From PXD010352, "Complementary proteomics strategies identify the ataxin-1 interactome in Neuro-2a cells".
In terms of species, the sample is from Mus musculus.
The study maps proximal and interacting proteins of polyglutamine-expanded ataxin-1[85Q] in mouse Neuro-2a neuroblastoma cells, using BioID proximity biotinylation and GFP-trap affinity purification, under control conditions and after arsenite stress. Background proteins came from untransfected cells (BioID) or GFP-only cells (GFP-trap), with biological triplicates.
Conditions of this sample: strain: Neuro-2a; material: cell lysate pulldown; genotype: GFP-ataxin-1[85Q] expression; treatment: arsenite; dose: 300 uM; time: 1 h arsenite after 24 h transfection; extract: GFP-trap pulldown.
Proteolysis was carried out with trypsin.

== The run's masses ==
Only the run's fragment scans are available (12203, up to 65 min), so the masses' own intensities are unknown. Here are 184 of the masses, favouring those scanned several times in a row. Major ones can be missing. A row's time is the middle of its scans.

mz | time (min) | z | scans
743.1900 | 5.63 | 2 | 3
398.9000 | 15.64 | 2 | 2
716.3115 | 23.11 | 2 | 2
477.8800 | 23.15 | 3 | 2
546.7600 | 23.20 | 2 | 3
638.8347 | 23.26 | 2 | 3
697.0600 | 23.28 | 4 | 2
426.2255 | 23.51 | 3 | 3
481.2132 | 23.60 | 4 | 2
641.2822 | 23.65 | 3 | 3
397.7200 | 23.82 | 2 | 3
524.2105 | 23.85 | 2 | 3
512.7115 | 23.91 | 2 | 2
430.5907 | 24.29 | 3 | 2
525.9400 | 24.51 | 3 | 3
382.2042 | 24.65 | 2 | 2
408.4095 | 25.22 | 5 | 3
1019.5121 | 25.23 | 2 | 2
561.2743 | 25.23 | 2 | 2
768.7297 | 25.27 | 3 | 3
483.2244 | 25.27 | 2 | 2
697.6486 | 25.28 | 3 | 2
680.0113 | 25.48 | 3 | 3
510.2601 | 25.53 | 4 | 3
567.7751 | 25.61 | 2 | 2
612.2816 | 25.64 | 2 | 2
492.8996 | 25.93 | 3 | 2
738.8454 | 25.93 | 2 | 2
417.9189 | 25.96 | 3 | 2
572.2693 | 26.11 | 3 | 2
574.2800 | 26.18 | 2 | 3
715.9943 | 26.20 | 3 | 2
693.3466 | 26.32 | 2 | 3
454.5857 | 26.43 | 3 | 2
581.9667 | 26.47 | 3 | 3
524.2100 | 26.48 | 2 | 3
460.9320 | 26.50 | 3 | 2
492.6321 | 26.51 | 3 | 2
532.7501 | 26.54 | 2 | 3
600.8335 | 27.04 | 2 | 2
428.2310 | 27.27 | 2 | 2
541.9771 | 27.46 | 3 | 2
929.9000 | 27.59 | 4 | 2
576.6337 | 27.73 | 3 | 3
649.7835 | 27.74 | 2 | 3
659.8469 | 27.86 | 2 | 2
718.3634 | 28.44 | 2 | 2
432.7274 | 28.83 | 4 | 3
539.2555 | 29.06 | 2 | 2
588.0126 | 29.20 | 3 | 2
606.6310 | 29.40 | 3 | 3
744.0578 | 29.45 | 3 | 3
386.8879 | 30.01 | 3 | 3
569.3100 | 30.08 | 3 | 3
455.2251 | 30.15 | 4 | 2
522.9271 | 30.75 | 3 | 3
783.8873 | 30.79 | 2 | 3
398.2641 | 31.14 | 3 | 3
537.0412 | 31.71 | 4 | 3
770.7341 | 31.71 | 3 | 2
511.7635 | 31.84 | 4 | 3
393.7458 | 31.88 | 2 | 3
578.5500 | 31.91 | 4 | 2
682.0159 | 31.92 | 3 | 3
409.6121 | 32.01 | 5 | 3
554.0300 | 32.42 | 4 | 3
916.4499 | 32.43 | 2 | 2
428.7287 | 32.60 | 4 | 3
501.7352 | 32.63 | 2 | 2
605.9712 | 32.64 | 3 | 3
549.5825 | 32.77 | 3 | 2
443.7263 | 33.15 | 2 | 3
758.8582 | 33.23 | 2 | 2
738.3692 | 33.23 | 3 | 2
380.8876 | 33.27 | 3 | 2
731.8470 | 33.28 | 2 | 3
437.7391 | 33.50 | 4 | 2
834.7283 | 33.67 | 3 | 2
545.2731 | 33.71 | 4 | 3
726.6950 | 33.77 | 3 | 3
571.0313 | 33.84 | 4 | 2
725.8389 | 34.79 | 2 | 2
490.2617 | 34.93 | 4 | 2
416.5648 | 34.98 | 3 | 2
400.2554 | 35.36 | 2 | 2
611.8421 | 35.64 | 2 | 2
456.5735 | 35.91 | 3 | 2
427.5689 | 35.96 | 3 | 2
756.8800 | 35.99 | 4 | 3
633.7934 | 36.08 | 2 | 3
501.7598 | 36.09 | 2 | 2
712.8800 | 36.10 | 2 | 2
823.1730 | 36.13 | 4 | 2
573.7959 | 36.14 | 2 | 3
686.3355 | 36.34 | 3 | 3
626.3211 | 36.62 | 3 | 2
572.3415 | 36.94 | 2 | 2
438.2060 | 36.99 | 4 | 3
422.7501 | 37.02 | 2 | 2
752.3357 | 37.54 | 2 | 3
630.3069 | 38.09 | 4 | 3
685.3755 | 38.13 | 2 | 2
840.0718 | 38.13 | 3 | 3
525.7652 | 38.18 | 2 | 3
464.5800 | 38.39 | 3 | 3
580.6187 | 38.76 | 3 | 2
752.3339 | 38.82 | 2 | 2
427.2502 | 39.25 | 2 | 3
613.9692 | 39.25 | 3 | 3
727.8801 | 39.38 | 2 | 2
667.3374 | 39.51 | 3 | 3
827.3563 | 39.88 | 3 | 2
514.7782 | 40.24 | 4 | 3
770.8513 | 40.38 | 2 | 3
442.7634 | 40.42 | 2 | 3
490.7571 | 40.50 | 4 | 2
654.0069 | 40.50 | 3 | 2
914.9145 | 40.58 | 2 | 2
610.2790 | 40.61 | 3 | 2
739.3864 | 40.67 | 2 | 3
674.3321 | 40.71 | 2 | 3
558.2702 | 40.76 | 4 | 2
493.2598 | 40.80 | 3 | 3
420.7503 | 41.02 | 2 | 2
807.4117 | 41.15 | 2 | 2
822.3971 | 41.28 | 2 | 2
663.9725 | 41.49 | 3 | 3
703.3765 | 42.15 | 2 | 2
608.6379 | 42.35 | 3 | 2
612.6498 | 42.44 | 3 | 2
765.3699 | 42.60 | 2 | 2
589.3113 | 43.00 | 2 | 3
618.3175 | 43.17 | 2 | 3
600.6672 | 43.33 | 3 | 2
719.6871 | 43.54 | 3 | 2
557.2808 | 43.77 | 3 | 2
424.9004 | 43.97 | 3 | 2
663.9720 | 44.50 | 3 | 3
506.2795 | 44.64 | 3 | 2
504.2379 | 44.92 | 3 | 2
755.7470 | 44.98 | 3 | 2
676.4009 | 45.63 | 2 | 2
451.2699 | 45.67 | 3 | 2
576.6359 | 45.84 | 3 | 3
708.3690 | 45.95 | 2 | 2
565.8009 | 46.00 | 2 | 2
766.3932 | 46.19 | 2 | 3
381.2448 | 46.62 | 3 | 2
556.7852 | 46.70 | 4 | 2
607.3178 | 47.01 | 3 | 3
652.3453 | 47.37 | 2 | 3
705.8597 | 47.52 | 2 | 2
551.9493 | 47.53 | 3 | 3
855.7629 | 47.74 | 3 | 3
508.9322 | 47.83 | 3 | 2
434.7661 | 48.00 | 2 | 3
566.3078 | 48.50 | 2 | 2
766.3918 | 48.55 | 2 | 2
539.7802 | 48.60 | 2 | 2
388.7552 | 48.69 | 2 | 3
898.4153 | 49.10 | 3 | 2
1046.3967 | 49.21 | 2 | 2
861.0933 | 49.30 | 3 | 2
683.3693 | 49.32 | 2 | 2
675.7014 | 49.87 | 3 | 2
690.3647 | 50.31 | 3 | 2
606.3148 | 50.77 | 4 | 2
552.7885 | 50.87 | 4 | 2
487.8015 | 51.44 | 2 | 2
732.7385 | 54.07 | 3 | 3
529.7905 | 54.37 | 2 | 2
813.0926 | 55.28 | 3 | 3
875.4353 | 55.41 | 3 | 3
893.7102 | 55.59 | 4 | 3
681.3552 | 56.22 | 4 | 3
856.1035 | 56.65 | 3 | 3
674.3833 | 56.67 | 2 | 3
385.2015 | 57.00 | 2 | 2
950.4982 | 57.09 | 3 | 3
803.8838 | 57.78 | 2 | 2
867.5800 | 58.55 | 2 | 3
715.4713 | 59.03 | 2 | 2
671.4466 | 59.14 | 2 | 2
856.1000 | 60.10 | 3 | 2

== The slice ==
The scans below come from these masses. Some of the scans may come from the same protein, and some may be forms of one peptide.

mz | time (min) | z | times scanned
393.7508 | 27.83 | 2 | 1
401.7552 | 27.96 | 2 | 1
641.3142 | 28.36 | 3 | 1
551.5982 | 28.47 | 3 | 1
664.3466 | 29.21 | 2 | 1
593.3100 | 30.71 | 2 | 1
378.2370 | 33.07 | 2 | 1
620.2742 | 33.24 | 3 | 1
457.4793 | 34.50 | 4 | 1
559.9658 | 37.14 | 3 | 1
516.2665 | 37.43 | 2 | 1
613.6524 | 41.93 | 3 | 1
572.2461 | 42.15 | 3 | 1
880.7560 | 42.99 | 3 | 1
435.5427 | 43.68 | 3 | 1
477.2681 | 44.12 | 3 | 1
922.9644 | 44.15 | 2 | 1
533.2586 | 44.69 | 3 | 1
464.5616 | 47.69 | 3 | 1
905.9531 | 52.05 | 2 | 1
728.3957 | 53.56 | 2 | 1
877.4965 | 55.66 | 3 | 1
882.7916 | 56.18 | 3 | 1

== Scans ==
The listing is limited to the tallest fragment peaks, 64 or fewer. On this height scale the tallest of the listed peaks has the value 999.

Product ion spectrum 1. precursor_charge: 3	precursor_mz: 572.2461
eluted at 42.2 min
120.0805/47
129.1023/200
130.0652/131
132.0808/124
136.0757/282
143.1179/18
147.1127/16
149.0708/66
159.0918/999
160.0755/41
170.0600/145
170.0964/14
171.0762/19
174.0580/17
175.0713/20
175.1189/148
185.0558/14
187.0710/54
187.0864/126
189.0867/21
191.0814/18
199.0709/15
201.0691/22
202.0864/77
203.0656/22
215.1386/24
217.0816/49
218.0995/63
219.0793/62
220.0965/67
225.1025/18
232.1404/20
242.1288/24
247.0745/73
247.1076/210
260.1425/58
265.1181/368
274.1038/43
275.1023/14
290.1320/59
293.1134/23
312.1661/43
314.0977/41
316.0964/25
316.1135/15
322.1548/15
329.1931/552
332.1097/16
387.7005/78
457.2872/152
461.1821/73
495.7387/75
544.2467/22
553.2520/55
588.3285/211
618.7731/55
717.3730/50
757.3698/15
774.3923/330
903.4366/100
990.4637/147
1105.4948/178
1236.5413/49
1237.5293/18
Matched peaks:
* 175.1189 = y1 +R
* 232.1404 = y2 +G
* 329.1931 = y3 +P
* 457.2872 = y4 +K
* 588.3285 = y5 +M
* 717.3730 = y6 +E
* 774.3923 = y7 +G
* 387.7005 = y7^2
* 903.4366 = y8 +E
* 990.4637 = y9 +S
* 495.7387 = y9^2
* 1105.4948 = y10 +D
* 553.2520 = y10^2
* 1236.5413 = y11 +M
* 618.7731 = y11^2
* 293.1134 = b2 +EY
* 312.1661 = y3-NH3
* 757.3698 = y7-NH3
* 544.2467 = y10-H2O^2
* 275.1023 = b2-H2O
* 461.1821 = b3-H2O
* 265.1181 = a2
* 175.0713 = int. DS-CO
* 185.0558 = int. DS-H2O
* 187.0710 = int. EG
* 189.0867 = int. SE-CO
* 199.0709 = int. SE-H2O
* 203.0656 = int. DS
* 217.0816 = int. SE
* 219.0793 = int. MD-CO
* 247.0745 = int. MD
* 260.1425 = int. MK
* 274.1038 = int. SEG
* 314.0977 = int. DSE-H2O
* 316.1135 = int. EGE
* 332.1097 = int. DSE
* 136.0757 = imm. Y
* 159.0918 = imm. W
Likeliest peptide: EYWMDSEGEMKPGR
Estimated probability: 99%
Protein: Activated RNA polymerase II transcriptional coactivator p15 (Sub1, P11031)

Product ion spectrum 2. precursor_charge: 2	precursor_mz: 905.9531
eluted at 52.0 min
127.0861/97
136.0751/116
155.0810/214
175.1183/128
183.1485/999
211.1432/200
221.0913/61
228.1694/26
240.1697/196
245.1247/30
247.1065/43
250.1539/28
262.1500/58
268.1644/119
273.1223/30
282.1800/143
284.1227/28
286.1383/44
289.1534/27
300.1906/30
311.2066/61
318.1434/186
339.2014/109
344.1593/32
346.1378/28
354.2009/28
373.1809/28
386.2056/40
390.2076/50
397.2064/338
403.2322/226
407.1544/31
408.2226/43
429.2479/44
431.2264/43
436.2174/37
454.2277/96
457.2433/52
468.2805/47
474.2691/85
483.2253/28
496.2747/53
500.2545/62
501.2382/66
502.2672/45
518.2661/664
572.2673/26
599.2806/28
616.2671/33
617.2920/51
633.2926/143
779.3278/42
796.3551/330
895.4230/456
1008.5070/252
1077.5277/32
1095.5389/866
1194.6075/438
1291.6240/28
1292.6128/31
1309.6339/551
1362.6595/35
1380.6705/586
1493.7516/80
Matched peaks:
* 175.1183 = y1 +R
* 262.1500 = y2 +S
* 390.2076 = y3 +Q
* 518.2661 = y4 +Q
* 633.2926 = y5 +D
* 796.3551 = y6 +Y
* 895.4230 = y7 +V
* 1008.5070 = y8 +I
* 1095.5389 = y9 +S
* 1194.6075 = y10 +V
* 1309.6339 = y11 +D
* 1380.6705 = y12 +A
* 1493.7516 = y13 +I
* 221.0913 = b2 +YG
* 318.1434 = b3 +P
* 431.2264 = b4 +I
* 502.2672 = b5 +A
* 617.2920 = b6 +D
* 245.1247 = y2-NH3
* 373.1809 = y3-NH3
* 500.2545 = y4-H2O
* 501.2382 = y4-NH3
* 616.2671 = y5-NH3
* 779.3278 = y6-NH3
* 1077.5277 = y9-H2O
* 1291.6240 = y11-H2O
* 1292.6128 = y11-NH3
* 1362.6595 = y12-H2O
* 599.2806 = b6-H2O
* 403.2322 = a4
* 474.2691 = a5
* 127.0861 = int. GP-CO
* 155.0810 = int. GP
* 183.1485 = int. PI-CO
* 211.1432 = int. PI
* 268.1644 = int. GPI
* 282.1800 = int. PIA
* 286.1383 = int. ADV
* 300.1906 = int. VSI
* 339.2014 = int. GPIA
* 397.2064 = int. PIAD
* 407.1544 = int. YDQ
* 496.2747 = int. PIADV
* 136.0751 = imm. Y
Likeliest peptide: YGPIADVSIVYDQQSR
Estimated probability: 99%
Protein: Transformer-2 protein homolog beta (Tra2b, P62996)

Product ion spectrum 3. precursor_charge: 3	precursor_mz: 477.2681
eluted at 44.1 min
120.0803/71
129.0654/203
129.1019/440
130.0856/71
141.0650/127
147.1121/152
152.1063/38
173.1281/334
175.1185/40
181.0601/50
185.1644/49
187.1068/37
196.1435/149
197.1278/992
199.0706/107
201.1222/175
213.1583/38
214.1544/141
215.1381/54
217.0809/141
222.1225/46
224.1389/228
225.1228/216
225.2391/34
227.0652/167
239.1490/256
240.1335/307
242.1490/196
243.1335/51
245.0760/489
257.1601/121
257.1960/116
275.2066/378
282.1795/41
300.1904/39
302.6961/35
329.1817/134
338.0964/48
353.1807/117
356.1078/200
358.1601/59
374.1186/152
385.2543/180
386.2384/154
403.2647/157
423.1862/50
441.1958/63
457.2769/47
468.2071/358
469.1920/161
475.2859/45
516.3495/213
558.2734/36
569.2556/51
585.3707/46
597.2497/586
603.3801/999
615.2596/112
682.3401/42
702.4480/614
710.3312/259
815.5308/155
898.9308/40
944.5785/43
Matched peaks:
* 147.1121 = y1 +K
* 275.2066 = y2 +K
* 403.2647 = y3 +Q
* 516.3495 = y4 +L
* 603.3801 = y5 +S
* 702.4480 = y6 +V
* 815.5308 = y7 +L
* 944.5785 = y8 +E
* 242.1490 = b2 +QL
* 615.2596 = b5 +EDE
* 129.1019 = y1-H2O
* 130.0856 = y1-NH3
* 257.1960 = y2-H2O
* 385.2543 = y3-H2O
* 386.2384 = y3-NH3
* 585.3707 = y5-H2O
* 224.1389 = b2-H2O
* 225.1228 = b2-NH3
* 353.1807 = b3-H2O
* 468.2071 = b4-H2O
* 469.1920 = b4-NH3
* 597.2497 = b5-H2O
* 710.3312 = b6-H2O
* 214.1544 = a2
* 173.1281 = int. SL-CO
* 185.1644 = int. LV-CO
* 187.1068 = int. VS
* 201.1222 = int. SL
* 213.1583 = int. LV
* 215.1381 = int. LE-CO
* 217.0809 = int. ED-CO
* 227.0652 = int. ED-H2O
* 243.1335 = int. LE
* 245.0760 = int. ED
* 257.1601 = int. QK
* 282.1795 = int. LVS-H2O
* 300.1904 = int. LVS
* 329.1817 = int. SLQ
* 356.1078 = int. EDE-H2O
* 358.1601 = int. LED
* 374.1186 = int. EDE
* 457.2769 = int. SLQK
Likeliest peptide: QLEDELVSLQKK
Estimated probability: 99%
Protein: Tropomyosin alpha-1 chain (Tpm1, P58771)

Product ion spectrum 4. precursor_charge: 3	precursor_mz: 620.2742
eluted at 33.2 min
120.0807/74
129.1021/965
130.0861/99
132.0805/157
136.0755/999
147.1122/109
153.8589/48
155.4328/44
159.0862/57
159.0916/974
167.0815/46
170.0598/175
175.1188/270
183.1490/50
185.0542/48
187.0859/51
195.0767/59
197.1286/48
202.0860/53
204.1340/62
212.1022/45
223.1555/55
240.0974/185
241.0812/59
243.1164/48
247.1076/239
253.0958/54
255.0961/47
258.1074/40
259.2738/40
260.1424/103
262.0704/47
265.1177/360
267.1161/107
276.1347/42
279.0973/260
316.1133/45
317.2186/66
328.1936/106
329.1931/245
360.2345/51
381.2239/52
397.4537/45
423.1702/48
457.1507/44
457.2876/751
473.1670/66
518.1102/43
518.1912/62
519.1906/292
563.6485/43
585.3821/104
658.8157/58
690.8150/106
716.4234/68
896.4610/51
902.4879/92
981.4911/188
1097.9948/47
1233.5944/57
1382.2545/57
Matched peaks:
* 147.1122 = y1 +K
* 360.2345 = y3 +GR
* 457.2876 = y4 +P
* 585.3821 = y5 +K
* 716.4234 = y6 +M
* 902.4879 = y8 +GE
* 1233.5944 = y11 +DSE
* 690.8150 = y12^2 +M[Oxidation]
* 129.1021 = y1-H2O
* 130.0861 = y1-NH3
* 658.8157 = y12-CH4SO^2
* 265.1177 = a2
* 260.1424 = int. MK
* 316.1133 = int. EGE
* 136.0755 = imm. Y
* 159.0916 = imm. W
Likeliest peptide: EYWM[Oxidation]DSEGEMKPGRK
Estimated probability: 99%
Protein: Activated RNA polymerase II transcriptional coactivator p15 (Sub1, P11031)

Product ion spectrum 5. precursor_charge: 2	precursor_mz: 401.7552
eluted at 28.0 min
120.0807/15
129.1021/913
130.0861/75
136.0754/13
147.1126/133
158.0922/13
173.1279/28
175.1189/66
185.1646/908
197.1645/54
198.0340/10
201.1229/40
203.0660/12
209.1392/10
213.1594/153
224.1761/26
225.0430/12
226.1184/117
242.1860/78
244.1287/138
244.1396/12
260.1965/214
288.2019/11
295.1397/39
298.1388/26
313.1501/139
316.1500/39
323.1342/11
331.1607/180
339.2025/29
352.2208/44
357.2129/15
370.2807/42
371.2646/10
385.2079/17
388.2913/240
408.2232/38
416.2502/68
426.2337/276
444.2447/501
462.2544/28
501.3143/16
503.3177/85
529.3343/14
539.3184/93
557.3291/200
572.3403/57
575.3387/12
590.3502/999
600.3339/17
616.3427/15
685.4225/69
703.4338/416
Matched peaks:
* 147.1126 = y1 +K
* 260.1965 = y2 +L
* 388.2913 = y3 +K
* 503.3177 = y4 +D
* 590.3502 = y5 +S
* 703.4338 = y6 +L
* 352.2208 = y6^2
* 213.1594 = b2 +VL
* 129.1021 = y1-H2O
* 130.0861 = y1-NH3
* 242.1860 = y2-H2O
* 370.2807 = y3-H2O
* 371.2646 = y3-NH3
* 572.3403 = y5-H2O
* 685.4225 = y6-H2O
* 185.1646 = a2
* 173.1279 = int. LS-CO
* 201.1229 = int. LS
* 203.0660 = int. SD
* 244.1287 = int. DK
* 298.1388 = int. LSD-H2O
* 313.1501 = int. SDK-H2O
* 316.1500 = int. LSD
* 331.1607 = int. SDK
* 357.2129 = int. DKL
* 444.2447 = int. LSDK
Likeliest peptide: VLSDKLK
Estimated probability: 99%
Protein: Tropomyosin alpha-1 chain (Tpm1, P58771)

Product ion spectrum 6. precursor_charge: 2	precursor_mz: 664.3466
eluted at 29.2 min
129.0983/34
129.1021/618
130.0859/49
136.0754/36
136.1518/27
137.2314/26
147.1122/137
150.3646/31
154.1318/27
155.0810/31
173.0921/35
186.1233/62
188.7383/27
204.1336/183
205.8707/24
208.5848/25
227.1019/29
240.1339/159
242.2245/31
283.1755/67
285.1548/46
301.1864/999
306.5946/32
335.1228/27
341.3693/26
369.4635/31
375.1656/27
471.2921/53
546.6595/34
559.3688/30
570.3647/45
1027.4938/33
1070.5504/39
Matched peaks:
* 147.1122 = y1 +K
* 204.1336 = y2 +G
* 301.1864 = y3 +P
* 471.2921 = y5 +GL
* 570.3647 = y6 +V
* 1070.5504 = y10
* 1027.4938 = b9
* 129.1021 = y1-H2O
* 130.0859 = y1-NH3
* 186.1233 = y2-H2O
* 283.1755 = y3-H2O
* 240.1339 = b2-H2O
* 155.0810 = int. PG
* 285.1548 = int. QVG
Likeliest peptide: EKQDEQVGLPGK
Estimated probability: 99%
Protein: DNA topoisomerase 2-alpha (Top2a, Q01320)

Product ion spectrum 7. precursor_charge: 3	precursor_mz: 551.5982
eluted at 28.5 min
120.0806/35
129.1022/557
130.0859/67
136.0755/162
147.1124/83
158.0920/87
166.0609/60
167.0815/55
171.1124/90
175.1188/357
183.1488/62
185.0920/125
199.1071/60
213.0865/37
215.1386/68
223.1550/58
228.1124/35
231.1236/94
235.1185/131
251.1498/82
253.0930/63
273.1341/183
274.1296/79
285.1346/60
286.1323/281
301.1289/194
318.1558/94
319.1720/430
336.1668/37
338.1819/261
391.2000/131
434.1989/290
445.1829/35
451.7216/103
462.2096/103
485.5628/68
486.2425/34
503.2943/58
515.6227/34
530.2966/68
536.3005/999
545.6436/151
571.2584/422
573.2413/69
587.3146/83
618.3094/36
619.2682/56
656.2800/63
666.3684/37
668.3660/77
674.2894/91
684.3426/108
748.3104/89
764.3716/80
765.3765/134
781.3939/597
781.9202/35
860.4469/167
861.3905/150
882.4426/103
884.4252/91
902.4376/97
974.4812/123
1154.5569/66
Matched peaks:
* 175.1188 = y1 +R
* 319.1720 = y3 +GS
* 434.1989 = y4 +D
* 571.2584 = y5 +H
* 286.1323 = y5^2
* 684.3426 = y6 +L
* 781.3939 = y7 +P
* 391.2000 = y7^2
* 882.4426 = y8 +T
* 1154.5569 = y11 +GSQ
* 485.5628 = y13^3 +HY
* 199.1071 = b2 +TP
* 336.1668 = b3 +H
* 158.0920 = y1-NH3
* 764.3716 = y7-NH3
* 318.1558 = b3-H2O
* 171.1124 = a2
* 445.1829 = int. HYGS
* 136.0755 = imm. Y
Likeliest peptide: TPHYGSQTPLHDGSR
Estimated probability: 99%
Protein: Transcription elongation factor SPT5 (Supt5h, O55201)

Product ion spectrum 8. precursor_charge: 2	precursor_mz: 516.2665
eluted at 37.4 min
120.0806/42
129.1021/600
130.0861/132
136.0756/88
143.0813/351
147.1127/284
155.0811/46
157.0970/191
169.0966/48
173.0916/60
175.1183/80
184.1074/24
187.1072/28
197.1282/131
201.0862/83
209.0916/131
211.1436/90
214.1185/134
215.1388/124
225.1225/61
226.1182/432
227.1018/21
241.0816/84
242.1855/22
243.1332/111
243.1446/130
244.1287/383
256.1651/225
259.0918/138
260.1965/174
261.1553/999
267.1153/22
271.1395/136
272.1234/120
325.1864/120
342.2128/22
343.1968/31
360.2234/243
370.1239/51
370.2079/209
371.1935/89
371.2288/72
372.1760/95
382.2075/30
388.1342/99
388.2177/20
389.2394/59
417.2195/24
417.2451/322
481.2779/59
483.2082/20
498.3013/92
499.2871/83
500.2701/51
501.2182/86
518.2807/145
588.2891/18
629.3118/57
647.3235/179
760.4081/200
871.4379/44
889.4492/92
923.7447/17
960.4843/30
Matched peaks:
* 147.1127 = y1 +K
* 260.1965 = y2 +L
* 389.2394 = y3 +E
* 518.2807 = y4 +E
* 647.3235 = y5 +E
* 760.4081 = y6 +L
* 889.4492 = y7 +E
* 960.4843 = y8 +A
* 143.0813 = b2 +AA
* 272.1234 = b3 +E
* 129.1021 = y1-H2O
* 130.0861 = y1-NH3
* 242.1855 = y2-H2O
* 371.2288 = y3-H2O
* 500.2701 = y4-H2O
* 629.3118 = y5-H2O
* 871.4379 = y7-H2O
* 244.1287 = a3
* 370.1239 = int. EEE-H2O
* 372.1760 = int. ELE
* 388.1342 = int. EEE
* 501.2182 = int. ELEE
Likeliest peptide: AAELEEELK
Estimated probability: 99%
Protein: Protein phosphatase 1 regulatory subunit 12C (Ppp1r12c, Q3UMT1)

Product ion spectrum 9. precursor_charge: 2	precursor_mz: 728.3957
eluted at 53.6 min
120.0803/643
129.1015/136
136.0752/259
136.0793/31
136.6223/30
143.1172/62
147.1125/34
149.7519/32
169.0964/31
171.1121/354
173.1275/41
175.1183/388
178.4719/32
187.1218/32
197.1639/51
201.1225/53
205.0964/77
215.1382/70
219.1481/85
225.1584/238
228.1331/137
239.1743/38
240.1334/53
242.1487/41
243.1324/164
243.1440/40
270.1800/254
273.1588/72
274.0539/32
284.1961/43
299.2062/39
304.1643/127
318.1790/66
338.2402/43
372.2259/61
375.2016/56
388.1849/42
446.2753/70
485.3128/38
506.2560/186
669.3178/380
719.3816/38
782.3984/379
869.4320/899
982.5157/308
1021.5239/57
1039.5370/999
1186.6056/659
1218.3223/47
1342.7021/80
Matched peaks:
* 175.1183 = y1 +R
* 506.2560 = y4 +TTE
* 669.3178 = y5 +Y
* 782.3984 = y6 +L
* 869.4320 = y7 +S
* 982.5157 = y8 +L
* 1039.5370 = y9 +G
* 1186.6056 = y10 +F
* 1342.7021 = y12 +GV
* 171.1121 = b2 +LG
* 270.1800 = b3 +V
* 388.1849 = y3-NH3
* 1021.5239 = y9-H2O
* 143.1172 = a2
* 719.3816 = prec-H2O^2
* 173.1275 = int. LS-CO
* 201.1225 = int. LS
* 205.0964 = int. FG
* 304.1643 = int. GVF
* 318.1790 = int. FGL
* 120.0803 = imm. F
* 136.0752 = imm. Y
Likeliest peptide: LGVFGLSLYTTER
Estimated probability: 99%
Protein: Transformer-2 protein homolog beta (Tra2b, P62996) (or a close relative)

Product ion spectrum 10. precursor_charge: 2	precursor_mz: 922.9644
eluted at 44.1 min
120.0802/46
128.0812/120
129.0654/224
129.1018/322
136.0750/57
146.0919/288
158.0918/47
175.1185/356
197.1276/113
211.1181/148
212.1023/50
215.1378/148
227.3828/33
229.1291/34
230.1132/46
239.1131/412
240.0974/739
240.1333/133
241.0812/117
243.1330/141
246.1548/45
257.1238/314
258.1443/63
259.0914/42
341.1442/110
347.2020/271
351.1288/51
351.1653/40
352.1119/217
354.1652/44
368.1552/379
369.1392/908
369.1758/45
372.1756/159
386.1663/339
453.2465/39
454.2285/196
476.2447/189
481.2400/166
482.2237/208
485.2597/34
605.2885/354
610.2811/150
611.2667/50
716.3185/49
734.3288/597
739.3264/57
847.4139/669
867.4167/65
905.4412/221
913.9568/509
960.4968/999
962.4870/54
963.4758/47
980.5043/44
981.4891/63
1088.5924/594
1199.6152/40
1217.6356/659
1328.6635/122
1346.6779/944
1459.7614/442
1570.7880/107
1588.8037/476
Matched peaks:
* 175.1185 = y1 +R
* 246.1548 = y2 +A
* 347.2020 = y3 +T
* 476.2447 = y4 +E
* 605.2885 = y5 +E
* 734.3288 = y6 +E
* 847.4139 = y7 +I
* 960.4968 = y8 +L
* 1088.5924 = y9 +K
* 1217.6356 = y10 +E
* 1346.6779 = y11 +E
* 1459.7614 = y12 +I
* 1588.8037 = y13 +E
* 257.1238 = b2 +QQ
* 386.1663 = b3 +E
* 158.0918 = y1-NH3
* 716.3185 = y6-H2O
* 1199.6152 = y10-H2O
* 1328.6635 = y11-H2O
* 1570.7880 = y13-H2O
* 239.1131 = b2-H2O
* 240.0974 = b2-NH3
* 368.1552 = b3-H2O
* 369.1392 = b3-NH3
* 481.2400 = b4-H2O
* 482.2237 = b4-NH3
* 610.2811 = b5-H2O
* 611.2667 = b5-NH3
* 739.3264 = b6-H2O
* 867.4167 = b7-H2O
* 980.5043 = b8-H2O
* 981.4891 = b8-NH3
* 229.1291 = a2
* 913.9568 = prec-H2O^2
* 215.1378 = int. EI-CO
* 240.1333 = int. EK-H2O
* 241.0812 = int. EE-H2O
* 243.1330 = int. EI
* 258.1443 = int. EK
* 259.0914 = int. EE
* 354.1652 = int. EIE-H2O
* 372.1756 = int. EIE
* 485.2597 = int. LIEE
Likeliest peptide: QQEIEEKLIEEETAR
Estimated probability: 99%
Protein: Arginine and glutamate-rich protein 1 (Arglu1, Q3UL36)

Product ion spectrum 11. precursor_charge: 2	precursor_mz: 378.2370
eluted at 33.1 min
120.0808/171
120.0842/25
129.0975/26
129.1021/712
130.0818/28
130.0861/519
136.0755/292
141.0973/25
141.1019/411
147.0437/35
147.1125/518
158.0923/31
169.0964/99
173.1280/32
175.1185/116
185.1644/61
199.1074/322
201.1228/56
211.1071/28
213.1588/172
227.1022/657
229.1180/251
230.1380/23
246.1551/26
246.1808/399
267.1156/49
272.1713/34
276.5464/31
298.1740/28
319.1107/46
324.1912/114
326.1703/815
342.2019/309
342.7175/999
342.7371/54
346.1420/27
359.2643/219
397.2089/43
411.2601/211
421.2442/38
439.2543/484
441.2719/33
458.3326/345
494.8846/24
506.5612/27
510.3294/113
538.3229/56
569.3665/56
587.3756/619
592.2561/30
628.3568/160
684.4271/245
Matched peaks:
* 147.1125 = y1 +K
* 246.1808 = y2 +V
* 359.2643 = y3 +L
* 458.3326 = y4 +V
* 587.3756 = y5 +E
* 684.4271 = y6 +P
* 342.7175 = y6^2
* 169.0964 = b2 +AP
* 397.2089 = b4 +EV
* 129.1021 = y1-H2O
* 130.0861 = y1-NH3
* 569.3665 = y5-H2O
* 141.1019 = a2
* 185.1644 = int. VL-CO
* 199.1074 = int. PE-CO
* 201.1228 = int. EV-CO
* 211.1071 = int. EV-H2O
* 213.1588 = int. VL
* 227.1022 = int. PE
* 229.1180 = int. EV
* 324.1912 = int. EVL-H2O
* 326.1703 = int. PEV
* 342.2019 = int. EVL
* 439.2543 = int. PEVL
* 441.2719 = int. EVLV
* 538.3229 = int. PEVLV
Likeliest peptide: APEVLVK
Estimated probability: 99%
Protein: Serine/threonine-protein phosphatase 1 regulatory subunit 10 (Ppp1r10, Q80W00)

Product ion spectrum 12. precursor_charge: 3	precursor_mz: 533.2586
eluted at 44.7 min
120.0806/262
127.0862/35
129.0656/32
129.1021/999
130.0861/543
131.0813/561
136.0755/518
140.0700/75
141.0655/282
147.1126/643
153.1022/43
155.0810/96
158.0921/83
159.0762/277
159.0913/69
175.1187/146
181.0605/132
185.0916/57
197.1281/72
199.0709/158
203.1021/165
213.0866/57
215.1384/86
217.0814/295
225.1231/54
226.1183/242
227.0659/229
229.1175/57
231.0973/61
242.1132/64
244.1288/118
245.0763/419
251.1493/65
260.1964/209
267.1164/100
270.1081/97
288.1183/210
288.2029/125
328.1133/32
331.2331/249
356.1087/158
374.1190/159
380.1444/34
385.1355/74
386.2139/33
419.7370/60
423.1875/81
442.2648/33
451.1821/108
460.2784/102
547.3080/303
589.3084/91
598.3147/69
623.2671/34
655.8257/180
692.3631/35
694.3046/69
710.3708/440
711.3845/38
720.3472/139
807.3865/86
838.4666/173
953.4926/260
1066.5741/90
Matched peaks:
* 147.1126 = y1 +K
* 260.1964 = y2 +L
* 331.2331 = y3 +A
* 460.2784 = y4 +E
* 547.3080 = y5 +S
* 710.3708 = y6 +Y
* 838.4666 = y7 +K
* 419.7370 = y7^2
* 953.4926 = y8 +D
* 1066.5741 = y9 +L
* 598.3147 = y10^2 +E
* 655.8257 = y11^2 +D
* 720.3472 = y12^2 +E
* 159.0762 = b2 +GT
* 288.1183 = b3 +E
* 129.1021 = y1-H2O
* 130.0861 = y1-NH3
* 442.2648 = y4-H2O
* 692.3631 = y6-H2O
* 589.3084 = y10-H2O^2
* 141.0655 = b2-H2O
* 270.1081 = b3-H2O
* 385.1355 = b4-H2O
* 131.0813 = a2
* 199.0709 = int. SE-H2O
* 203.1021 = int. TE-CO
* 213.0866 = int. TE-H2O
* 217.0814 = int. SE
* 227.0659 = int. ED-H2O
* 229.1175 = int. LD
* 231.0973 = int. TE
* 244.1288 = int. DK
* 245.0763 = int. ED
* 356.1087 = int. EDE-H2O
* 374.1190 = int. EDE
* 380.1444 = int. YSE
* 451.1821 = int. YSEA
* 136.0755 = imm. Y
Likeliest peptide: GTEDELDKYSEALK
Estimated probability: 99%
Protein: Tropomyosin alpha-1 chain (Tpm1, P58771) (or a close relative)

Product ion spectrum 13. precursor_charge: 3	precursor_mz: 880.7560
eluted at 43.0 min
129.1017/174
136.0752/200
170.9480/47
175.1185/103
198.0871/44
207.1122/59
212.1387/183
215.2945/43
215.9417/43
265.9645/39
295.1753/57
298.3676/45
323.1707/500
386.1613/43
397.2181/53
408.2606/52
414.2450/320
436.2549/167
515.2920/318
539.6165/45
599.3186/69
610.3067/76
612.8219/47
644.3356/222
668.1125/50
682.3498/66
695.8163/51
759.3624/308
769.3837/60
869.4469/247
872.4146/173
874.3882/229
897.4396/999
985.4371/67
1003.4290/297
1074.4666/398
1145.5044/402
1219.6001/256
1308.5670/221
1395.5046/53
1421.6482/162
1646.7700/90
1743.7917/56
Matched peaks:
* 175.1185 = y1 +R
* 414.2450 = y4 +PAA
* 515.2920 = y5 +T
* 644.3356 = y6 +E
* 759.3624 = y7 +D
* 874.3882 = y8 +D
* 1003.4290 = y9 +E
* 1074.4666 = y10 +A
* 1145.5044 = y11 +A
* 1308.5670 = y12 +Y
* 1421.6482 = y13 +L
* 1646.7700 = y15 +PQ
* 872.4146 = y16^2 +P
* 682.3498 = b6
* 769.3837 = b7 +S
* 897.4396 = b8 +Q
* 1219.6001 = b11 +PPQ
* 610.3067 = b11^2
* 397.2181 = y4-NH3
* 869.4469 = a8
* 323.1707 = int. QPP
* 436.2549 = int. PPQL
* 599.3186 = int. PPQLY
* 136.0752 = imm. Y
Likeliest peptide: IRGPEESQPPQLYAAEDDETPAAR
Estimated probability: 99%
Protein: Exosome complex component MTR3 (Exosc6, Q8BTW3)

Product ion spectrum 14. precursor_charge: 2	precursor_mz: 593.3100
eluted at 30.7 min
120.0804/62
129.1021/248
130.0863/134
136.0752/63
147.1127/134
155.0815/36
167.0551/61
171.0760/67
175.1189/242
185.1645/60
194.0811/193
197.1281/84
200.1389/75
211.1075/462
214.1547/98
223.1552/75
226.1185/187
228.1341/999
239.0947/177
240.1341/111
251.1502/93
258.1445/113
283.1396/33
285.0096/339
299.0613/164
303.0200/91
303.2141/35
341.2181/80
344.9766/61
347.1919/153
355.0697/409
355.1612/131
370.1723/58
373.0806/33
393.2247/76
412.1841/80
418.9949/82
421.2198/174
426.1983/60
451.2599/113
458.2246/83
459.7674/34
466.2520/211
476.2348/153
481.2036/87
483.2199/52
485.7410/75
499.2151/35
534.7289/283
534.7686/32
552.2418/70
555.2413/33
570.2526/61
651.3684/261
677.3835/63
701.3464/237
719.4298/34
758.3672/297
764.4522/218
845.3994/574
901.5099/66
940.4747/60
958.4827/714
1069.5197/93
Matched peaks:
* 147.1127 = y1 +K
* 347.1919 = y3 +AE
* 476.2348 = y4 +E
* 701.3464 = y6 +PQ
* 758.3672 = y7 +G
* 845.3994 = y8 +S
* 958.4827 = y9 +L
* 228.1341 = b2 +VQ
* 341.2181 = b3 +L
* 129.1021 = y1-H2O
* 130.0863 = y1-NH3
* 258.1445 = y2-H2O
* 458.2246 = y4-H2O
* 940.4747 = y9-H2O
* 1069.5197 = y10-NH3
* 534.7686 = y10-H2O^2
* 211.1075 = b2-NH3
* 200.1389 = a2
* 155.0815 = int. GP
* 226.1185 = int. PQ
* 283.1396 = int. GPQ
* 355.1612 = int. PQE
* 370.1723 = int. SGPQ
* 412.1841 = int. GPQE
* 426.1983 = int. PQEA
* 555.2413 = int. PQEAE
Likeliest peptide: VQLSGPQEAEK
Estimated probability: 99%
Protein: COP9 signalosome complex subunit 3 (Cops3, O88543)

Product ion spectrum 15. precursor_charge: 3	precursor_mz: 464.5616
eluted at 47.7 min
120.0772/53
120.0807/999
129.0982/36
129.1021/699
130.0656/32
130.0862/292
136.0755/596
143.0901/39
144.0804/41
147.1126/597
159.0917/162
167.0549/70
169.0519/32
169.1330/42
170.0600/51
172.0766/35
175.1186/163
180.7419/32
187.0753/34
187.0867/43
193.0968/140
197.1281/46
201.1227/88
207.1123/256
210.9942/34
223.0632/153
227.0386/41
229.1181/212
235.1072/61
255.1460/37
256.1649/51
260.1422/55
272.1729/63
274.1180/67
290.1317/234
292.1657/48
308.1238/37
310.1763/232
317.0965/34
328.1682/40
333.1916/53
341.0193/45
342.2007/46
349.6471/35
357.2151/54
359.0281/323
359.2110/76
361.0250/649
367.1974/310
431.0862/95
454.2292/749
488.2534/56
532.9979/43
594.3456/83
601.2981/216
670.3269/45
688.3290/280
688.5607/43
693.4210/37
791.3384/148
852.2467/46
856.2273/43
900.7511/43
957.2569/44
Matched peaks:
* 147.1126 = y1 +K
* 310.1763 = y2 +Y
* 367.1974 = y3 +G
* 454.2292 = y4 +S
* 601.2981 = y5 +F
* 688.3290 = y6 +S
* 791.3384 = y7 +C
* 260.1422 = b2 +MK
* 359.2110 = b3 +V
* 488.2534 = b4 +E
* 129.1021 = y1-H2O
* 130.0862 = y1-NH3
* 292.1657 = b5-H2O^2
* 201.1227 = int. VE-CO
* 207.1123 = int. SF-CO
* 229.1181 = int. VE
* 235.1072 = int. SF
* 308.1238 = int. SGY
* 342.2007 = int. VEL
* 357.2151 = int. KVE
* 120.0807 = imm. F
* 136.0755 = imm. Y
Likeliest peptide: MKVELCSFSGYK
Estimated probability: 99%
Protein: Large ribosomal subunit protein eL24 (Rpl24, Q8BP67)

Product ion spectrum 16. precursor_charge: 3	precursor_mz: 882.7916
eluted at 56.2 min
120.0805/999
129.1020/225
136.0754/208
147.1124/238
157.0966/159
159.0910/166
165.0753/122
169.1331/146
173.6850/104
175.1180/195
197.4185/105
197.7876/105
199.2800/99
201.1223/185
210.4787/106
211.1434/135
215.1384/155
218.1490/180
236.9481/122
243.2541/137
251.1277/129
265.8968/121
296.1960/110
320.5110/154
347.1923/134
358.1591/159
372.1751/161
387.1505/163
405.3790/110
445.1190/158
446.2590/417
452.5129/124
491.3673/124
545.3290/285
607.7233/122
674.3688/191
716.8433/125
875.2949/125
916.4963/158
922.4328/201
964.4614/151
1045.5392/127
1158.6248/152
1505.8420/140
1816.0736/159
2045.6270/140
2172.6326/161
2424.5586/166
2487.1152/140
Matched peaks:
* 147.1124 = y1 +K
* 218.1490 = y2 +A
* 347.1923 = y3 +E
* 446.2590 = y4 +V
* 545.3290 = y5 +V
* 674.3688 = y6 +E
* 916.4963 = y8 +EL
* 1045.5392 = y9 +E
* 1158.6248 = y10 +I
* 387.1505 = b4
* 129.1020 = y1-H2O
* 201.1223 = y2-NH3
* 157.0966 = a2
* 358.1591 = int. EDL
* 372.1751 = int. IEE
* 120.0805 = imm. F
* 159.0910 = imm. W
Likeliest peptide: SPSDLWKEDLAVFIEELEVVEAK
Estimated probability: 90%
Protein: DNA topoisomerase 2-alpha (Top2a, Q01320)

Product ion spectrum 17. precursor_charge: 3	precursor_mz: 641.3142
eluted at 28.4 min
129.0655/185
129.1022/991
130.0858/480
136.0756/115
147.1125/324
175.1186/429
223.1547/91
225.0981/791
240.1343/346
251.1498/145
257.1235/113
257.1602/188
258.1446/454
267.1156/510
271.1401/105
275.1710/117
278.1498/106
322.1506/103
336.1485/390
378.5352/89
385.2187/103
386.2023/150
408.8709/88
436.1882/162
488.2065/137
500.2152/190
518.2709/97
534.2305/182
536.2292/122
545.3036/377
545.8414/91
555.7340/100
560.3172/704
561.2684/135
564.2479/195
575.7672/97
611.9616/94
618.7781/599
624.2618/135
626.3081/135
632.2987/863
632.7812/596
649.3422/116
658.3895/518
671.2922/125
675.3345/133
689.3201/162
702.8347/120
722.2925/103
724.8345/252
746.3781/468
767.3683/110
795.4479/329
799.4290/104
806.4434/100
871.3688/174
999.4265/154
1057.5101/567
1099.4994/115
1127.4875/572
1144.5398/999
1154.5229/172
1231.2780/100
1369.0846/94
Matched peaks:
* 147.1125 = y1 +K
* 275.1710 = y2 +Q
* 545.3036 = y5 +AAQ
* 658.3895 = y6 +I
* 795.4479 = y7 +H
* 534.2305 = b4
* 671.2922 = b5 +H
* 336.1485 = b5^2
* 871.3688 = b7 +AE
* 436.1882 = b7^2
* 999.4265 = b8 +Q
* 500.2152 = b8^2
* 1127.4875 = b9 +Q
* 564.2479 = b9^2
* 632.7812 = b10^2 +H
* 689.3201 = b11^2 +I
* 724.8345 = b12^2 +A
* 129.1022 = y1-H2O
* 130.0858 = y1-NH3
* 257.1602 = y2-H2O
* 258.1446 = y2-NH3
* 385.2187 = y3-H2O
* 386.2023 = y3-NH3
* 555.7340 = b9-NH3^2
* 624.2618 = b10-NH3^2
* 271.1401 = int. AAQ
Likeliest peptide: DFRDHAEQQHIAAQQK
Estimated probability: 99%
Protein: SOSS complex subunit C (Inip, Q3TXT3)

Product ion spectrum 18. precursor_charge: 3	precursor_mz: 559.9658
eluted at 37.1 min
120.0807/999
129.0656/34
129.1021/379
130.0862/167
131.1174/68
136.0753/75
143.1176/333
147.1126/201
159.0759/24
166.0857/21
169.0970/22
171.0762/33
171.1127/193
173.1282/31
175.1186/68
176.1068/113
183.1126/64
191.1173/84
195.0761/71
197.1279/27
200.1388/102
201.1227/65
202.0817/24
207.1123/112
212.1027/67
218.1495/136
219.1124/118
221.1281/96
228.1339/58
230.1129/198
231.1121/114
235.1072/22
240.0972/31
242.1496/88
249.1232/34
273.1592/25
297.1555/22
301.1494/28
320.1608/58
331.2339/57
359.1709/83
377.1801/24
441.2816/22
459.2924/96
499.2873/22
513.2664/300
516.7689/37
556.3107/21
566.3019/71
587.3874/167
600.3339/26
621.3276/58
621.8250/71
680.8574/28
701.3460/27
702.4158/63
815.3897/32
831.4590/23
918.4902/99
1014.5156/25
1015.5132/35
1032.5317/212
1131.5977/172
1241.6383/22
Matched peaks:
* 147.1126 = y1 +K
* 218.1495 = y2 +A
* 331.2339 = y3 +L
* 459.2924 = y5 +GA
* 587.3874 = y6 +K
* 702.4158 = y7 +D
* 831.4590 = y8 +E
* 918.4902 = y9 +S
* 1032.5317 = y10 +N
* 516.7689 = y10^2
* 1131.5977 = y11 +V
* 566.3019 = y11^2
* 680.8574 = y13^2 +TQ
* 171.1127 = b2 +VA
* 129.1021 = y1-H2O
* 130.0862 = y1-NH3
* 200.1388 = y2-H2O
* 201.1227 = y2-NH3
* 1014.5156 = y10-H2O
* 1015.5132 = y10-NH3
* 1241.6383 = y12-H2O
* 621.3276 = y12-H2O^2
* 621.8250 = y12-NH3^2
* 143.1176 = a2
* 129.0656 = int. GA
* 191.1173 = int. AF-CO
* 202.0817 = int. NS
* 212.1027 = int. TQ-H2O
* 219.1124 = int. AF
* 221.1281 = int. FT-CO
* 228.1339 = int. QV
* 230.1129 = int. TQ
* 231.1121 = int. FT-H2O
* 242.1496 = int. GAL
* 249.1232 = int. FT
* 301.1494 = int. VNS
* 320.1608 = int. AFT
* 359.1709 = int. FTQ-H2O
* 377.1801 = int. FTQ
* 120.0807 = imm. F
Likeliest peptide: VAFTQVNSEDKGALAK
Estimated probability: 99%
Protein: Large ribosomal subunit protein eL8 (Rpl7a, P12970)

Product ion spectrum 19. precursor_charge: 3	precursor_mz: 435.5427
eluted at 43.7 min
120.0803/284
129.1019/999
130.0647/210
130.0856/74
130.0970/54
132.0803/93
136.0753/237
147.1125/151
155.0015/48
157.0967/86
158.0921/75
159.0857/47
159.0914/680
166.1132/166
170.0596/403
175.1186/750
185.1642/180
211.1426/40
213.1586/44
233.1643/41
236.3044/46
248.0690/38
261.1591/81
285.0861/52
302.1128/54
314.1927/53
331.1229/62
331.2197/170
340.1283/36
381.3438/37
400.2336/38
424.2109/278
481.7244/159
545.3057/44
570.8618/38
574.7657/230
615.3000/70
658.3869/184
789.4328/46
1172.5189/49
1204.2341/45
Matched peaks:
* 175.1186 = y1 +R
* 331.2197 = y2 +R
* 166.1132 = y2^2
* 424.2109 = y6^2
* 481.7244 = y7^2 +D
* 574.7657 = y8^2 +W
* 157.0967 = b2 +GV
* 158.0921 = y1-NH3
* 314.1927 = y2-NH3
* 615.3000 = y4-NH3
* 129.1019 = a2
* 302.1128 = int. WD
* 331.1229 = int. DTN
* 159.0914 = imm. W
Likeliest peptide: GVWDTNWDRR
Estimated probability: 99%
Protein: Serine/threonine-protein phosphatase PGAM5, mitochondrial (Pgam5, Q8BX10)

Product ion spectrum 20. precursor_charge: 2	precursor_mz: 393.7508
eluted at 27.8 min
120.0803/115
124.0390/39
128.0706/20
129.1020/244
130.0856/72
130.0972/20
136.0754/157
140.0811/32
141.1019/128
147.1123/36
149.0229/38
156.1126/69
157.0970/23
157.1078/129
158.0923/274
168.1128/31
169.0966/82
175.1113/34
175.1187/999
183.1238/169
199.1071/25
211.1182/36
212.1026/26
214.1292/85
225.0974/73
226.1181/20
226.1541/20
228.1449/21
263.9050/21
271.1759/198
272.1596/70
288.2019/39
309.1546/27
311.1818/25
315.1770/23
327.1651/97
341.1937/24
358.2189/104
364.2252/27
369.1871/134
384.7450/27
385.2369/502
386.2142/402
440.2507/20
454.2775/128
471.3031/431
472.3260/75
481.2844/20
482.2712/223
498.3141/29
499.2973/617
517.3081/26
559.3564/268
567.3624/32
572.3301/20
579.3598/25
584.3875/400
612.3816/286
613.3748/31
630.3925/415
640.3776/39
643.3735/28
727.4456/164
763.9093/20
Matched peaks:
* 175.1187 = y1 +R
* 288.2019 = y2 +L
* 472.3260 = y4 +AI
* 559.3564 = y5 +S
* 630.3925 = y6 +A
* 228.1449 = b2 +RA
* 315.1770 = b3 +S
* 386.2142 = b4 +A
* 499.2973 = b5 +I
* 612.3816 = b6 +L
* 157.1078 = y1-H2O
* 158.0923 = y1-NH3
* 271.1759 = y2-NH3
* 211.1182 = b2-NH3
* 369.1871 = b4-NH3
* 481.2844 = b5-H2O
* 482.2712 = b5-NH3
* 358.2189 = a4
* 471.3031 = a5
* 584.3875 = a6
* 384.7450 = prec-H2O^2
* 385.2369 = prec-NH3^2
* 272.1596 = int. SAI
Likeliest peptide: RASAILR
Estimated probability: 98%
Protein: Large ribosomal subunit protein eL28 (Rpl28, P41105)

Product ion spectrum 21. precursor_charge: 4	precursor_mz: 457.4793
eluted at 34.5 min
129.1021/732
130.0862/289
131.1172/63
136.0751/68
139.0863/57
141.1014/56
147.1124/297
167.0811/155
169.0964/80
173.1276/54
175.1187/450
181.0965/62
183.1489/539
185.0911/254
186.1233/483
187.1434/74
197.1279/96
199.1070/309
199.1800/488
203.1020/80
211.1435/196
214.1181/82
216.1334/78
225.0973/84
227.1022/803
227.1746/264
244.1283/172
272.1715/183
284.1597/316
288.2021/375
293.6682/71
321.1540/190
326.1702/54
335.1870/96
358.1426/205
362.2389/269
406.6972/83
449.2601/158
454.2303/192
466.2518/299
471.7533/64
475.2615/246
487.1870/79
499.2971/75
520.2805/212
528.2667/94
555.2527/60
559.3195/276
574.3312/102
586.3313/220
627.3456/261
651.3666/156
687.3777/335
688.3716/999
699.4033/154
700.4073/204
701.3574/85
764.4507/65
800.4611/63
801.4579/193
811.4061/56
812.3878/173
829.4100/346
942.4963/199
Matched peaks:
* 147.1124 = y1 +K
* 362.2389 = y3 +SK
* 499.2971 = y4 +H
* 586.3313 = y5 +S
* 293.6682 = y5^2
* 701.3574 = y6 +D
* 829.4100 = y7 +Q
* 942.4963 = y8 +L
* 471.7533 = y8^2
* 520.2805 = y9^2 +P
* 203.1020 = b2 +TT
* 528.2667 = b5 +VPE
* 129.1021 = y1-H2O
* 130.0862 = y1-NH3
* 811.4061 = y7-H2O
* 812.3878 = y7-NH3
* 406.6972 = y7-NH3^2
* 185.0911 = b2-H2O
* 284.1597 = b3-H2O
* 326.1702 = int. VPE
* 358.1426 = int. PEM
* 454.2303 = int. PLQD
* 487.1870 = int. PEME
Likeliest peptide: TTVPEMEPLQDSHSKK
Estimated probability: 99%
Protein: Peripherin (Prph, P15331)

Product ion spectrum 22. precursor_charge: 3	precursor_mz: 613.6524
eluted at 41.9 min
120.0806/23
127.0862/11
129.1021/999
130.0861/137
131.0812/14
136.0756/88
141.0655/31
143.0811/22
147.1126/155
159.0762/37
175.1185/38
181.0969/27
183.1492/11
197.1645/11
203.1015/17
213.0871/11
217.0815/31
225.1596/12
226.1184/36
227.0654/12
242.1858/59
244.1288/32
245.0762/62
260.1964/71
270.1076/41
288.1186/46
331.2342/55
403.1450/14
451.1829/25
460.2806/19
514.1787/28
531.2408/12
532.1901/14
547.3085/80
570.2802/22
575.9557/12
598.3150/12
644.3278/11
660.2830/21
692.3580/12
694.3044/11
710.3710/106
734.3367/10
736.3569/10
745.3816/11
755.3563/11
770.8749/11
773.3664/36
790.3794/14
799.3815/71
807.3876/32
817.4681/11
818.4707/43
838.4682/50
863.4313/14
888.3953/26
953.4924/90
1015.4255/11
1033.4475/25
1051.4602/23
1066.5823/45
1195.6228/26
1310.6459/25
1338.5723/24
Compared with scan 12, this peptide measures about 241.18 Da heavier. The peaks in common include that scan's y3, y4, y5, y6, y7, y8, y9 and y10^2.
Matched peaks:
* 147.1126 = y1 +K
* 260.1964 = y2 +L
* 331.2342 = y3 +A
* 460.2806 = y4 +E
* 547.3085 = y5 +S
* 710.3710 = y6 +Y
* 838.4682 = y7 +K
* 953.4924 = y8 +D
* 1066.5823 = y9 +L
* 1195.6228 = y10 +E
* 598.3150 = y10^2
* 1310.6459 = y11 +D
* 770.8749 = y13^2 +TE
* 799.3815 = y14^2 +G
* 863.4313 = y15^2 +K
* 575.9557 = y15^3
* 242.1858 = b2 +LK
* 644.3278 = b6
* 773.3664 = b7 +E
* 790.3794 = b14^2
* 129.1021 = y1-H2O
* 130.0861 = y1-NH3
* 692.3580 = y6-H2O
* 225.1596 = b2-NH3
* 755.3563 = b7-H2O
* 270.1076 = int. GTE-H2O
* 288.1186 = int. GTE
* 403.1450 = int. GTED
* 451.1829 = int. YSEA
* 136.0756 = imm. Y
Likeliest peptide: LKGTEDELDKYSEALK
Estimated probability: 99%
Protein: Tropomyosin alpha-1 chain (Tpm1, P58771) (or a close relative)

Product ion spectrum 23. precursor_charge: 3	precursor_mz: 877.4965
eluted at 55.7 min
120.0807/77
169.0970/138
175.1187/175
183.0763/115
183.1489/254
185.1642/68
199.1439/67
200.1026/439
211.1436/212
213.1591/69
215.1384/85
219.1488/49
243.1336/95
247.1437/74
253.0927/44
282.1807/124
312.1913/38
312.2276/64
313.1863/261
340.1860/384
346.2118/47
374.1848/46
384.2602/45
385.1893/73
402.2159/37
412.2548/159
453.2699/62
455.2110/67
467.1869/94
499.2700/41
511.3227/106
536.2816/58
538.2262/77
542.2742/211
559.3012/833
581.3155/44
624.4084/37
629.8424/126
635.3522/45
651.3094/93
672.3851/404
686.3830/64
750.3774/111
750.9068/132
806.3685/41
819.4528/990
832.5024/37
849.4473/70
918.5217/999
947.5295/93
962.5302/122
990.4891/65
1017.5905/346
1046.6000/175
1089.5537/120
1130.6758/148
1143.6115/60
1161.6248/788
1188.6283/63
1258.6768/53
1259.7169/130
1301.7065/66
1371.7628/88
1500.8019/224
Matched peaks:
* 175.1187 = y1 +R
* 559.3012 = y5
* 672.3851 = y6 +L
* 819.4528 = y7 +F
* 918.5217 = y8 +V
* 1017.5905 = y9 +V
* 1130.6758 = y10 +L
* 1259.7169 = y11 +E
* 200.1026 = b2 +AQ
* 313.1863 = b3 +L
* 412.2548 = b4 +V
* 511.3227 = b5 +V
* 624.4084 = b6 +I
* 832.5024 = b8 +AH
* 947.5295 = b9 +D
* 1046.6000 = b10 +V
* 1161.6248 = b11 +D
* 581.3155 = b11^2
* 1258.6768 = b12 +P
* 629.8424 = b12^2
* 1371.7628 = b13 +I
* 686.3830 = b13^2
* 1500.8019 = b14 +E
* 750.9068 = b14^2
* 374.1848 = y3-NH3
* 542.2742 = y5-NH3
* 183.0763 = b2-NH3
* 1143.6115 = b11-H2O
* 384.2602 = a4
* 169.0970 = int. PA
* 183.1489 = int. PI-CO
* 185.1642 = int. LV-CO
* 199.1439 = int. VV
* 211.1436 = int. PI
* 213.1591 = int. LV
* 215.1384 = int. IE-CO
* 219.1488 = int. VF-CO
* 243.1336 = int. IE
* 247.1437 = int. VF
* 253.0927 = int. HD
* 282.1807 = int. LPA
* 312.2276 = int. LVV
* 340.1860 = int. PIE
* 346.2118 = int. VVF
* 385.1893 = int. PALC
* 453.2699 = int. PIEL
* 455.2110 = int. DPIE
* 467.1869 = int. HDVD
* 120.0807 = imm. F
Likeliest peptide: AQLVVIAHDVDPIELVVFLPALCR
Estimated probability: 99%
Protein: Large ribosomal subunit protein eL8 (Rpl7a, P12970)

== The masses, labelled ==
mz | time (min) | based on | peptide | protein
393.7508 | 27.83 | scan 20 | RASAILR | Rpl28
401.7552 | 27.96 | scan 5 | VLSDKLK | Tpm1
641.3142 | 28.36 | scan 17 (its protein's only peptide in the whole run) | DFRDHAEQQHIAAQQK | Inip (rests on one peptide)
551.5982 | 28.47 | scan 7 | TPHYGSQTPLHDGSR | Supt5h
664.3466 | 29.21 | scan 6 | EKQDEQVGLPGK | Top2a
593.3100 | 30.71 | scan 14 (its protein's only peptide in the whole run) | VQLSGPQEAEK | Cops3 (rests on one peptide)
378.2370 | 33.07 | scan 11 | APEVLVK | Ppp1r10
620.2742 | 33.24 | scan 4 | EYWM[Oxidation]DSEGEMKPGRK | Sub1
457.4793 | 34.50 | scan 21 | TTVPEMEPLQDSHSKK | Prph
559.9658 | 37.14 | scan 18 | VAFTQVNSEDKGALAK | Rpl7a
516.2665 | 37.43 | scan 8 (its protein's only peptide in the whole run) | AAELEEELK | Ppp1r12c (rests on one peptide)
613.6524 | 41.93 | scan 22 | LKGTEDELDKYSEALK | Tpm1 (or a close relative)
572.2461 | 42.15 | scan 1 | EYWMDSEGEMKPGR | Sub1
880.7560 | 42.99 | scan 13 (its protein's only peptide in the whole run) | IRGPEESQPPQLYAAEDDETPAAR | Exosc6 (rests on one peptide)
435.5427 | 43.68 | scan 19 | GVWDTNWDRR | Pgam5
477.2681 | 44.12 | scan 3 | QLEDELVSLQKK | Tpm1
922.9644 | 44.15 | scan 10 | QQEIEEKLIEEETAR | Arglu1
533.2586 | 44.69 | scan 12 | GTEDELDKYSEALK | Tpm1 (or a close relative)
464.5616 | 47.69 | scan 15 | MKVELCSFSGYK | Rpl24
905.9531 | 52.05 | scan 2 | YGPIADVSIVYDQQSR | Tra2b
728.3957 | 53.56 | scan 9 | LGVFGLSLYTTER | Tra2b (or a close relative)
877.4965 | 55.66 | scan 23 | AQLVVIAHDVDPIELVVFLPALCR | Rpl7a
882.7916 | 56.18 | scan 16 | SPSDLWKEDLAVFIEELEVVEAK | Top2a

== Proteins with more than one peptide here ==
- Scans 1 and 4: 2 peptides of Activated RNA polymerase II transcriptional coactivator p15 (Sub1, P11031). These scans cover residues 87-101 of its 127 residues.
- Scans 2 and 9: 2 peptides of Transformer-2 protein homolog beta (Tra2b, P62996). These scans cover residues 120-132 and 141-156 of its 288 residues. 1 of the peptides could also come from a close relative.
- Scans 3, 5, 12 and 22: 4 peptides of Tropomyosin alpha-1 chain (Tpm1, P58771). These scans cover residues 38-65 and 227-233 of its 284 residues. 2 of the peptides could also come from a close relative.
- Scans 6 and 16: 2 peptides of DNA topoisomerase 2-alpha (Top2a, Q01320). These scans cover residues 1159-1193 of its 1528 residues.
- Scans 18 and 23: 2 peptides of Large ribosomal subunit protein eL8 (Rpl7a, P12970). These scans cover residues 152-175 and 202-217 of its 266 residues.